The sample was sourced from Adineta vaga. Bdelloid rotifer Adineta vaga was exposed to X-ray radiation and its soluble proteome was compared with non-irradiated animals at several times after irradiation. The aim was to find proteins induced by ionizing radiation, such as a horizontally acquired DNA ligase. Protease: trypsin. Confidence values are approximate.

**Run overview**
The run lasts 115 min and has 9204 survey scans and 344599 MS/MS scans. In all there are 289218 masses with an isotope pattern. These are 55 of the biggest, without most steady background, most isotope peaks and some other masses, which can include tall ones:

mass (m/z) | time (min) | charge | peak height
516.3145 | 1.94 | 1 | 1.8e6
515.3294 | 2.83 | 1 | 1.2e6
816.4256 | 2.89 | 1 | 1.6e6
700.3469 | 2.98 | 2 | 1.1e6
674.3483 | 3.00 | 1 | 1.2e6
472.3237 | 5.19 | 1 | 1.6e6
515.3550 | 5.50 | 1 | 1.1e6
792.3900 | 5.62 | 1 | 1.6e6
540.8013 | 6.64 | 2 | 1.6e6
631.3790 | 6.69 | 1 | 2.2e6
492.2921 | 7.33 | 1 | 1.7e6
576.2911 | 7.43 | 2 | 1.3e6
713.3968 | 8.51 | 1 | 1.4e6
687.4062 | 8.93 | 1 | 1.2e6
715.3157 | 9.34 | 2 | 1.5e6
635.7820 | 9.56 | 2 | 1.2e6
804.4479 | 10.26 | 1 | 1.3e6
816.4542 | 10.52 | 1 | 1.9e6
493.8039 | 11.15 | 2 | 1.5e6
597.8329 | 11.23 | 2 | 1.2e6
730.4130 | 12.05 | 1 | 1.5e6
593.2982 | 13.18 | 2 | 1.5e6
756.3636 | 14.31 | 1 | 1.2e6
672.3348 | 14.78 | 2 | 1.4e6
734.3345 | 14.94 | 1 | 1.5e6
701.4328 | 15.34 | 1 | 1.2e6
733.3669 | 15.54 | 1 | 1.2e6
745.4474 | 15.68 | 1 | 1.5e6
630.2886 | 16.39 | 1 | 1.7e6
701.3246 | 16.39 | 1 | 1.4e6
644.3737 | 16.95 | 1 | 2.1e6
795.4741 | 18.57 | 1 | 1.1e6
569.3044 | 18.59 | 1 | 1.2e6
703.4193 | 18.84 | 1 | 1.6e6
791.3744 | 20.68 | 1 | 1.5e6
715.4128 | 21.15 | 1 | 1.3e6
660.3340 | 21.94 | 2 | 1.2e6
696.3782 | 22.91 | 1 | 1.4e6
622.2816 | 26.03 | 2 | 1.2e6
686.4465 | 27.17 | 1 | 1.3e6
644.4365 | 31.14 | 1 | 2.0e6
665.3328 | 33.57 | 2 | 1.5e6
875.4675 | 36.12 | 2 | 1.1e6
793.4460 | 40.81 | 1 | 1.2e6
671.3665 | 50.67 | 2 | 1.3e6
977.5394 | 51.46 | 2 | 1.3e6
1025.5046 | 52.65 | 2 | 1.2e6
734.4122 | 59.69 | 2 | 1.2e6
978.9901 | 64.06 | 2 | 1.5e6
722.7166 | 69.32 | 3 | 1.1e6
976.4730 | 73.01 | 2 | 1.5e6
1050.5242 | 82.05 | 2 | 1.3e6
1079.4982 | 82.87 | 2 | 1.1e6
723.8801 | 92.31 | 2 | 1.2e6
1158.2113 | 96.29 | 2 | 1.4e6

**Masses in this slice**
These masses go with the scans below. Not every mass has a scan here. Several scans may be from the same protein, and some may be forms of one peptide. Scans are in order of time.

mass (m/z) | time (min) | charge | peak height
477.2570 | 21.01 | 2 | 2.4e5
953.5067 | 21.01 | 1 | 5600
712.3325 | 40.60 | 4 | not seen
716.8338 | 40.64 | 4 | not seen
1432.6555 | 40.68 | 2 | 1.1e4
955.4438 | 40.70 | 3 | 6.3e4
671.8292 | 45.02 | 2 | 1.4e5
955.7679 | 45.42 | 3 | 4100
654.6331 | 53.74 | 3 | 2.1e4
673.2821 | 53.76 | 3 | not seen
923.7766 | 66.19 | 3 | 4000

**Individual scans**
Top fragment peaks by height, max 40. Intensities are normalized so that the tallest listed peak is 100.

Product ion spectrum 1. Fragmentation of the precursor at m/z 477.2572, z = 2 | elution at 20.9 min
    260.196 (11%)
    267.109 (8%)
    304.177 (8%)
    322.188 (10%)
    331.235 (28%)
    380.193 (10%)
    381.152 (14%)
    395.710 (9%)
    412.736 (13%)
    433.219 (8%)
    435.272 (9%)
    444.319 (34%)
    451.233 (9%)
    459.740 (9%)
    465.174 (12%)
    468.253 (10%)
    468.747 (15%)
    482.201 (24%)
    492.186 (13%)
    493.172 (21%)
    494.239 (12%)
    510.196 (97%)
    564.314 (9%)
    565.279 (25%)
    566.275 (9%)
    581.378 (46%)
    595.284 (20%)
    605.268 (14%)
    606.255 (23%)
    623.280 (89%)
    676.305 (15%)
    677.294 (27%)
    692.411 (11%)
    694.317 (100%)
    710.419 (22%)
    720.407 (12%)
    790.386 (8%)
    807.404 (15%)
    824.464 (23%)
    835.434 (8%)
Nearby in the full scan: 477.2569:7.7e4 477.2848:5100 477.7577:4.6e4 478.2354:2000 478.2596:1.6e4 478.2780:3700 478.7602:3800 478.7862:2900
Assignments: 260.196 y2, 331.235 y3, 444.319 y4, 581.378 y5, 710.419 y6, 824.464 y7, 412.736 y7++, 510.196 b4, 623.280 b5, 694.317 b6, 807.404 b7, 692.411 y6-H2O, 492.186 b4-H2O, 493.172 b4-NH3, 605.268 b5-H2O, 606.255 b5-NH3, 676.305 b6-H2O, 677.294 b6-NH3, 482.201 a4, 595.284 a5, 468.253 p-H2O++, 468.747 p-NH3++, 267.109 int. EH, 322.188 int. HLA, 380.193 int. EHL, 381.152 int. NEH, 435.272 int. HLAL, 451.233 int. EHLA, 494.239 int. NEHL
Proposed sequence: (+42.01)-SNEHLALK
Match probability: 99%
Protein: a variant or close relative of Small ribosomal subunit protein RACK1 (BJG266_LOCUS23720, A0A816CL93, Adineta steineri)

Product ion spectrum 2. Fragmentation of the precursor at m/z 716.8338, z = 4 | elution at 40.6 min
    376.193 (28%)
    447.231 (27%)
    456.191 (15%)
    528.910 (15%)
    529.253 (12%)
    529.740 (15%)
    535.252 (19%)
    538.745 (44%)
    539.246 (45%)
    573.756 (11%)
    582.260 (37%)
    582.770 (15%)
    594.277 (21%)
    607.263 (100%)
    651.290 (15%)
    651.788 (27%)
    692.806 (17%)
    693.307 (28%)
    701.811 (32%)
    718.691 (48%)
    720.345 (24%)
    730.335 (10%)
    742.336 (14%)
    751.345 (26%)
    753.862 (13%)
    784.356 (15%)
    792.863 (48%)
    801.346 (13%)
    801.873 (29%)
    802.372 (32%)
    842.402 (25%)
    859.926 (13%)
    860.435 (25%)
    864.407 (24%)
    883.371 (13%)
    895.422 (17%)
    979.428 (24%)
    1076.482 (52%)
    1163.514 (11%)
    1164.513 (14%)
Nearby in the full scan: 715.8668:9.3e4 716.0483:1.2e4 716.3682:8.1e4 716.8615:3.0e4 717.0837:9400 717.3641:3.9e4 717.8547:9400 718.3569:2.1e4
Assignments: 376.193 y4, 447.231 y5, 607.263 y6, 720.345 y7, 864.407 y9, 979.428 y10, 1076.482 y11, 538.745 y11++, 1163.514 y12, 582.260 y12++, 456.191 b8++, 651.290 b11++, 701.811 b12++, 751.345 b13++, 801.873 b14++, 529.740 y11-H2O++, 692.806 b12-H2O++, 693.307 b12-NH3++, 742.336 b13-H2O++, 792.863 b14-H2O++, 842.402 b15-H2O++, 539.246 y11++ isotope, 802.372 b14++ isotope, 1164.513 y12 isotope
Proposed sequence: TNHYGHNSYINTVTVSPDGSLC(+57.02)ASGGR
Match probability: 99%
Protein: a variant or close relative of Small ribosomal subunit protein RACK1 (BJG266_LOCUS23720, A0A816CL93, Adineta steineri)

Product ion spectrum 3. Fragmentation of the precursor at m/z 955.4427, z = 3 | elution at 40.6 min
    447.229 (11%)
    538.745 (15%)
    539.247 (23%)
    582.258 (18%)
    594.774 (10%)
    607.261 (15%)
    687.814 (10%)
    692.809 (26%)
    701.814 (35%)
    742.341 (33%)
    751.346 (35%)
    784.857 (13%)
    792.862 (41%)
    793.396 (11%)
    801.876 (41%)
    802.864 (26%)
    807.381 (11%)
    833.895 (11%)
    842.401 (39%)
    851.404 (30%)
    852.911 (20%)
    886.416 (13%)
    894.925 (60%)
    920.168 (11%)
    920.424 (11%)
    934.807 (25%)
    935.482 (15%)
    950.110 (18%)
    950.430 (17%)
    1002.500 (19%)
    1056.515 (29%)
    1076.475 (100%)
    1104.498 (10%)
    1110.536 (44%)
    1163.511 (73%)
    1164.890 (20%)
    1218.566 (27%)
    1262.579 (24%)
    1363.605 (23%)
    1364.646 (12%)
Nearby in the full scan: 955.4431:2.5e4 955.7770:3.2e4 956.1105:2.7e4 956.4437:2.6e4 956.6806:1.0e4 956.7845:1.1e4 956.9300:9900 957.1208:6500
Same neutral mass as scan 2, at another charge and at about the same time. The peaks in common include that scan's b13++, b14++, y5, y6, y11, y11++, y12 and y12++.
Assignments: 447.229 y5, 607.261 y6, 807.381 y8, 1076.475 y11, 538.745 y11++, 1163.511 y12, 582.258 y12++, 1262.579 y13, 1363.605 y14, 701.814 b12++, 751.346 b13++, 801.876 b14++, 851.404 b15++, 894.925 b16++, 692.809 b12-H2O++, 742.341 b13-H2O++, 792.862 b14-H2O++, 842.401 b15-H2O++, 886.416 b16-NH3++
Proposed sequence: TNHYGHNSYINTVTVSPDGSLC(+57.02)ASGGR
Match probability: 90%
Protein: a variant or close relative of Small ribosomal subunit protein RACK1 (BJG266_LOCUS23720, A0A816CL93, Adineta steineri)

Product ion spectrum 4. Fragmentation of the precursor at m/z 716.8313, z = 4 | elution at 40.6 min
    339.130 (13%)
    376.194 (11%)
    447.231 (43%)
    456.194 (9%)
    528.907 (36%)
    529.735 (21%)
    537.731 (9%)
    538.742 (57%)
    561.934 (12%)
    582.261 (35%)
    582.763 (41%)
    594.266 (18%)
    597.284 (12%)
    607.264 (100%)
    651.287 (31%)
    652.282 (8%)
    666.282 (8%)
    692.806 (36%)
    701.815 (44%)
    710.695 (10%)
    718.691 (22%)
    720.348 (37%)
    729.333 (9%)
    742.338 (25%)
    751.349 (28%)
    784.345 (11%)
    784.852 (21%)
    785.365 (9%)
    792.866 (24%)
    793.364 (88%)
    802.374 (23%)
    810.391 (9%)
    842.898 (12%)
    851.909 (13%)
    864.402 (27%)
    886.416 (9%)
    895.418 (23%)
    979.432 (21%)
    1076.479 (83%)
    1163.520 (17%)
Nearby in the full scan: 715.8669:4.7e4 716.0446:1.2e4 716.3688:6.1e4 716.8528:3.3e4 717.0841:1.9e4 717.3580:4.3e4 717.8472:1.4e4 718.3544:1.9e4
Same precursor as scan 2 and at about the same time. The peaks in common include scan 2's y6, y7, y9, y10, y11, y11++, y12 and y12++.
Assignments: 376.194 y4, 447.231 y5, 607.264 y6, 720.348 y7, 864.402 y9, 979.432 y10, 1076.479 y11, 538.742 y11++, 1163.520 y12, 582.261 y12++, 456.194 b8++, 537.731 b9++, 594.266 b10++, 651.287 b11++, 701.815 b12++, 751.349 b13++, 529.735 y11-H2O++, 692.806 b12-H2O++, 742.338 b13-H2O++, 792.866 b14-H2O++, 793.364 b14-NH3++, 842.898 b15-NH3++, 886.416 b16-NH3++, 582.763 y12++ isotope
Proposed sequence: TNHYGHNSYINTVTVSPDGSLC(+57.02)ASGGR
Match probability: 99%
Protein: a variant or close relative of Small ribosomal subunit protein RACK1 (BJG266_LOCUS23720, A0A816CL93, Adineta steineri)

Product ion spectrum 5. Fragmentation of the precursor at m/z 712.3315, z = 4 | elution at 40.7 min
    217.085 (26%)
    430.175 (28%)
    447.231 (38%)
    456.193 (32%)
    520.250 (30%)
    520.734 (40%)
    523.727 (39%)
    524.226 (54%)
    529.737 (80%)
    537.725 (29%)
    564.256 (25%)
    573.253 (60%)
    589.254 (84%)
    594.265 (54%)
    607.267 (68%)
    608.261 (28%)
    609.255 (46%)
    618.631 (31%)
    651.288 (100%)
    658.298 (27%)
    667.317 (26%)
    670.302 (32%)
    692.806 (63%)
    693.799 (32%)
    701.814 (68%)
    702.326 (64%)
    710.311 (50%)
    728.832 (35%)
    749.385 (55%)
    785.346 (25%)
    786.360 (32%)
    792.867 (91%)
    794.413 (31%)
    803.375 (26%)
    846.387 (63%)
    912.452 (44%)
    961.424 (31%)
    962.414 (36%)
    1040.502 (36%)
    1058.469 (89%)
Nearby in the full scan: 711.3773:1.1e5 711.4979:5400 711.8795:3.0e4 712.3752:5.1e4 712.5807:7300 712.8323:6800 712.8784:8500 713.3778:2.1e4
Assignments: 447.231 y5, 607.267 y6, 846.387 y9, 961.424 y10, 1058.469 y11, 529.737 y11++, 573.253 y12++, 710.311 b6, 456.193 b8++, 537.725 b9++, 594.265 b10++, 651.288 b11++, 701.814 b12++, 589.254 y6-H2O, 702.326 y7-H2O, 520.734 y11-H2O++, 564.256 y12-H2O++, 692.806 b12-H2O++, 792.867 b14-H2O++
Proposed sequence: TNHYGHNSYINTVTVSPDGS(-18.01)LC(+57.02)ASGGR
Match probability: 25%
Other candidates: TNHYGHNSYINTVTVSPDGSLC(+57.02)AS(-18.01)GGR, 10%
Protein: a variant or close relative of Small ribosomal subunit protein RACK1 (BJG266_LOCUS23720, A0A816CL93, Adineta steineri), if the peptide is right

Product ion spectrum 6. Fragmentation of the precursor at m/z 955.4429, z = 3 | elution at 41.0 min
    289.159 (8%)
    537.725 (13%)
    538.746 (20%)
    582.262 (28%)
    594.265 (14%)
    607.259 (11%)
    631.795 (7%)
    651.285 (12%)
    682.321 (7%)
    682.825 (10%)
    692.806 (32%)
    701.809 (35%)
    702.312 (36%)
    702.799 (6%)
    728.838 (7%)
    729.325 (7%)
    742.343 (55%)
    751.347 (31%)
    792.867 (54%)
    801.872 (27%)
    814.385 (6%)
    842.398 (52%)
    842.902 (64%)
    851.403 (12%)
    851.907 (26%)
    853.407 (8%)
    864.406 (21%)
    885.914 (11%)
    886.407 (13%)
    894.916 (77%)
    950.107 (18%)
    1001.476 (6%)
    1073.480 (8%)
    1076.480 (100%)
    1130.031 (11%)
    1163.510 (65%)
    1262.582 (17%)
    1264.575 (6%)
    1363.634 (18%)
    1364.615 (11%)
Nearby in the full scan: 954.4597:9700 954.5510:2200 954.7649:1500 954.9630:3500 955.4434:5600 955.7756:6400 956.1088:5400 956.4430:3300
Same precursor as scan 3 and at about the same time. Shared peaks include that scan's b16++, y6, y11, y11++, y12, y12++, y13 and y14.
Assignments: 289.159 y3, 607.259 y6, 864.406 y9, 1076.480 y11, 538.746 y11++, 1163.510 y12, 582.262 y12++, 1262.582 y13, 631.795 y13++, 1363.634 y14, 682.321 y14++, 537.725 b9++, 594.265 b10++, 651.285 b11++, 701.809 b12++, 751.347 b13++, 801.872 b14++, 851.403 b15++, 894.916 b16++, 692.806 b12-H2O++, 742.343 b13-H2O++, 792.867 b14-H2O++, 842.398 b15-H2O++, 842.902 b15-NH3++, 885.914 b16-H2O++, 886.407 b16-NH3++, 682.825 y14++ isotope, 702.312 b12++ isotope
Proposed sequence: TNHYGHNSYINTVTVSPDGSLC(+57.02)ASGGR
Match probability: 90%
Protein: a variant or close relative of Small ribosomal subunit protein RACK1 (BJG266_LOCUS23720, A0A816CL93, Adineta steineri)

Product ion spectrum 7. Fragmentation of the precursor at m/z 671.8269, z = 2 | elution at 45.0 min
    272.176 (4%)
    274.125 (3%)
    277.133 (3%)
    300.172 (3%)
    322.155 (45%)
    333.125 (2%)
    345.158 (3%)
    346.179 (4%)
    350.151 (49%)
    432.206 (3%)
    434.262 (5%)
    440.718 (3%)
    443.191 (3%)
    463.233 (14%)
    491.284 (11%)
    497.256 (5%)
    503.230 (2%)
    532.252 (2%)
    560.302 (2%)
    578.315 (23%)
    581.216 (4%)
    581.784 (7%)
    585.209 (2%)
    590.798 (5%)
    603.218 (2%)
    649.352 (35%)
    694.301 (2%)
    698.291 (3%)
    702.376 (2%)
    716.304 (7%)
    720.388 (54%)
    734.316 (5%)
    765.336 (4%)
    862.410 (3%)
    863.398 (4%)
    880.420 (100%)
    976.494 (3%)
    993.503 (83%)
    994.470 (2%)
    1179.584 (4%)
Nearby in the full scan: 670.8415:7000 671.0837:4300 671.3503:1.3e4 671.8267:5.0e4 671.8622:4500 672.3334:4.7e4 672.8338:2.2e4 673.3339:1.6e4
Assignments: 434.262 y4, 491.284 y5, 578.315 y6, 649.352 y7, 720.388 y8, 880.420 y9, 440.718 y9++, 993.503 y10, 497.256 y10++, 1179.584 y11, 350.151 b2, 463.233 b3, 694.301 b5, 765.336 b6, 560.302 y6-H2O, 702.376 y8-H2O, 862.410 y9-H2O, 863.398 y9-NH3, 432.206 y9-NH3++, 581.784 y11-NH3++, 322.155 a2, 272.176 int. WL-CO, 274.125 int. LC(+57.02), 300.172 int. WL, 345.158 int. LC(+57.02)A
Proposed sequence: YWLC(+57.02)AASGSSIK
Match probability: 99%
Protein: a variant or close relative of Small ribosomal subunit protein RACK1 (BJG266_LOCUS23720, A0A816CL93, Adineta steineri)

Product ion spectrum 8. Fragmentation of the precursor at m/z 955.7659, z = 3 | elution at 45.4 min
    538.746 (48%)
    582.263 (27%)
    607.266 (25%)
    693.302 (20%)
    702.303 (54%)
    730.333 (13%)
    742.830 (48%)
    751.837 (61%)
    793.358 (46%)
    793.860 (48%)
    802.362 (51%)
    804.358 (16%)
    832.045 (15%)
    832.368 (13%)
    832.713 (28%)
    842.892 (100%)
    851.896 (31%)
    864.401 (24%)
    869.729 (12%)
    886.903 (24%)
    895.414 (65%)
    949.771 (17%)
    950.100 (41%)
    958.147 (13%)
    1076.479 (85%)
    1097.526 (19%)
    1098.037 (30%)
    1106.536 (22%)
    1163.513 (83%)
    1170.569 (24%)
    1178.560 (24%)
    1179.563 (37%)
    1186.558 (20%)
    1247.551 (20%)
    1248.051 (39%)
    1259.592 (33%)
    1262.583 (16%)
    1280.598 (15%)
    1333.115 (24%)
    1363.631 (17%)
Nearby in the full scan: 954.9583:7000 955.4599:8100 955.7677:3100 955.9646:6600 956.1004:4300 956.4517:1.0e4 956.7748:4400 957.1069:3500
Assignments: 607.266 y6, 864.401 y9, 1076.479 y11, 538.746 y11++, 1163.513 y12, 582.263 y12++, 1262.583 y13, 1363.631 y14, 702.303 b12++, 751.837 b13++, 802.362 b14++, 851.896 b15++, 895.414 b16++, 693.302 b12-H2O++, 742.830 b13-H2O++, 793.358 b14-H2O++, 842.892 b15-H2O++, 886.903 b16-NH3++, 949.771 p-H2O+++, 950.100 p-NH3+++, 793.860 b14-H2O++ isotope
Proposed sequence: TNHYGHN(+0.98)SYINTVTVSPDGSLC(+57.02)ASGGR
Match probability: 30%
Other candidates: TN(+0.98)HYGHNSYINTVTVSPDGSLC(+57.02)ASGGR, 30%; TNHYGHNSYIN(+0.98)TVTVSPDGSLC(+57.02)ASGGR, 20%
Protein: a variant or close relative of Small ribosomal subunit protein RACK1 (BJG266_LOCUS23720, A0A816CL93, Adineta steineri)

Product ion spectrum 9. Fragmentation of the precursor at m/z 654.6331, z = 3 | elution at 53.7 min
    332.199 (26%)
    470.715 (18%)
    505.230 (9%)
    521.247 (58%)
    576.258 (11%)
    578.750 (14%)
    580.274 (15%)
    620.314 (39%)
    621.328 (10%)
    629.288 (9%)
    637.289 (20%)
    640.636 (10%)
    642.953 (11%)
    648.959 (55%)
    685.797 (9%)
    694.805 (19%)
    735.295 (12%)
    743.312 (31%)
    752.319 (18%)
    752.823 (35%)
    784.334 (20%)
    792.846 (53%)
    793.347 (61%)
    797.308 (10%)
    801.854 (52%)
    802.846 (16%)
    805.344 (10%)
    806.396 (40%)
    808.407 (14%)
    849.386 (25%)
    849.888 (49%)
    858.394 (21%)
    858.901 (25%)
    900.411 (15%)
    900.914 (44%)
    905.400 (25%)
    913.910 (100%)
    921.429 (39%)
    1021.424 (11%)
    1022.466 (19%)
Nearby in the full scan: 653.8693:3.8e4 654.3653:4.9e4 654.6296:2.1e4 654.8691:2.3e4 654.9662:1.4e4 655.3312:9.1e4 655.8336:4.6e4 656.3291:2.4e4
Assignments: -
Proposed sequence: not identified

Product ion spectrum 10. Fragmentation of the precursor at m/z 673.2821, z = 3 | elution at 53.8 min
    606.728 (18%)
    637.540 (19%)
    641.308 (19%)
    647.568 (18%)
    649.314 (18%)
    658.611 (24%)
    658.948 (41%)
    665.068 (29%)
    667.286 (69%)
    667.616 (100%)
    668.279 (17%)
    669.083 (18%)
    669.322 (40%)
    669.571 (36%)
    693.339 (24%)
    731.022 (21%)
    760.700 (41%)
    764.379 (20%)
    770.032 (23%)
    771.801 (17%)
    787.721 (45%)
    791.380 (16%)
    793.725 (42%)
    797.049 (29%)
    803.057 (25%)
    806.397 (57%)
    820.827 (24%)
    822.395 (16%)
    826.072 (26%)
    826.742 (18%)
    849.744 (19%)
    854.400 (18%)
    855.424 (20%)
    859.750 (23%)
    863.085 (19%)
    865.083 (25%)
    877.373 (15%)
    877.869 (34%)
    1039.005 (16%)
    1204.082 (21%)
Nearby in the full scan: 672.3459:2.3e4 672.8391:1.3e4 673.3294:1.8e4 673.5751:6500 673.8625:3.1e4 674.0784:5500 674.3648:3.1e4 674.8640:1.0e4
Assignments: 806.397 y6, 820.827 y13++, 877.373 y14++, 606.728 b10++, 667.286 p-H2O+++, 667.616 p-NH3+++
Proposed sequence: YTIVDDNHTDWVSC(+57.02)VR plus a calcium ion in place of two protons (+37.947 Da), site not determined
Match probability: 25%
Protein: a variant or close relative of Small ribosomal subunit protein RACK1 (BJG266_LOCUS23720, A0A816CL93, Adineta steineri), if the peptide is right

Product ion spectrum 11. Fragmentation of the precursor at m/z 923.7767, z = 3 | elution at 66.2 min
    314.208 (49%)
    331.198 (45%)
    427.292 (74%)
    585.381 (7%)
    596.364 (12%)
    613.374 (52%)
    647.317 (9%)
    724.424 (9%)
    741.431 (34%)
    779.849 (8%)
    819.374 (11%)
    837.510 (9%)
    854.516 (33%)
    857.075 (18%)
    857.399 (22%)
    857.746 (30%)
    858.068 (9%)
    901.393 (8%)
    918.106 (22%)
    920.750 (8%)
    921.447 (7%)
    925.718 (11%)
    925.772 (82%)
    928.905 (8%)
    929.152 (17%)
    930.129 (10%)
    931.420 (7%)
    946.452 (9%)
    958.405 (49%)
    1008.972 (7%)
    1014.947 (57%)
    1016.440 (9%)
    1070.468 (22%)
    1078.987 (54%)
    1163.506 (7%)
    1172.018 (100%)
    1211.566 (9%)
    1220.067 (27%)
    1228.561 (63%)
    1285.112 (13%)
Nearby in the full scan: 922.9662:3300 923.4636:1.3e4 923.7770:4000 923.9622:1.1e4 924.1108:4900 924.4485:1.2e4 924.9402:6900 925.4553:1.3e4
Assignments: 331.198 y3, 647.317 y6, 779.849 y15++, 901.393 y17++, 958.405 y18++, 1014.947 y19++, 1078.987 y20++, 1172.018 y21++, 1228.561 y22++, 819.374 y22+++, 1285.112 y23++, 857.075 y23+++, 314.208 b3, 427.292 b4, 613.374 b5, 741.431 b6, 854.516 b7, 1220.067 b22++, 1070.468 y20-NH3++, 1163.506 y21-NH3++, 1211.566 b22-NH3++, 585.381 a5, 918.106 p-NH3+++
Proposed sequence: SIIIWQLNN(+0.98)QHDPTGESTSC(+57.02)GVPSK
Match probability: 50%
Other candidates: SIIIWQLNNQ(+0.98)HDPTGESTSC(+57.02)GVPSK, 25%; SIIIWQLN(+0.98)NQHDPTGESTSC(+57.02)GVPSK, 10%
Protein: a variant or close relative of Small ribosomal subunit protein RACK1 (BJG266_LOCUS23720, A0A816CL93, Adineta steineri)

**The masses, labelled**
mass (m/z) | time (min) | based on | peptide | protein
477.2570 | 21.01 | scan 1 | (+42.01)-SNEHLALK | a variant or close relative of Small ribosomal subunit protein RACK1 (A0A816CL93)
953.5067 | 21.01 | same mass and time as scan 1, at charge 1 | (+42.01)-SNEHLALK | a variant or close relative of Small ribosomal subunit protein RACK1 (A0A816CL93)
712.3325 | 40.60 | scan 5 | TNHYGHNSYINTVTVSPDGS(-18.01)LC(+57.02)ASGGR (only a guess) | a variant or close relative of Small ribosomal subunit protein RACK1 (A0A816CL93), if the peptide is right
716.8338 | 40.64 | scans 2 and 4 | TNHYGHNSYINTVTVSPDGSLC(+57.02)ASGGR | a variant or close relative of Small ribosomal subunit protein RACK1 (A0A816CL93)
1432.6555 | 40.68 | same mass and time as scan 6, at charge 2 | TNHYGHNSYINTVTVSPDGSLC(+57.02)ASGGR | a variant or close relative of Small ribosomal subunit protein RACK1 (A0A816CL93)
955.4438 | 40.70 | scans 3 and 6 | TNHYGHNSYINTVTVSPDGSLC(+57.02)ASGGR | a variant or close relative of Small ribosomal subunit protein RACK1 (A0A816CL93)
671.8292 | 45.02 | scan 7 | YWLC(+57.02)AASGSSIK | a variant or close relative of Small ribosomal subunit protein RACK1 (A0A816CL93)
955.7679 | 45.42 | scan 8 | TNHYGHN(+0.98)SYINTVTVSPDGSLC(+57.02)ASGGR (site uncertain) | a variant or close relative of Small ribosomal subunit protein RACK1 (A0A816CL93)
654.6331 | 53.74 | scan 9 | unassigned | -
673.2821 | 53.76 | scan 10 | YTIVDDNHTDWVSC(+57.02)VR + a calcium ion in place of two protons (+37.947 Da) (site open) (only a guess) | a variant or close relative of Small ribosomal subunit protein RACK1 (A0A816CL93), if the peptide is right
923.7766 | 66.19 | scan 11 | SIIIWQLNN(+0.98)QHDPTGESTSC(+57.02)GVPSK (site uncertain) | a variant or close relative of Small ribosomal subunit protein RACK1 (A0A816CL93)

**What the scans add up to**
- Scans 1, 2, 3, 4, 6, 7, 8 and 11: 4 peptides of Small ribosomal subunit protein RACK1 (BJG266_LOCUS23720, A0A816CL93, Adineta steineri) or of its close relatives. Scans 5 and 10 may belong here too.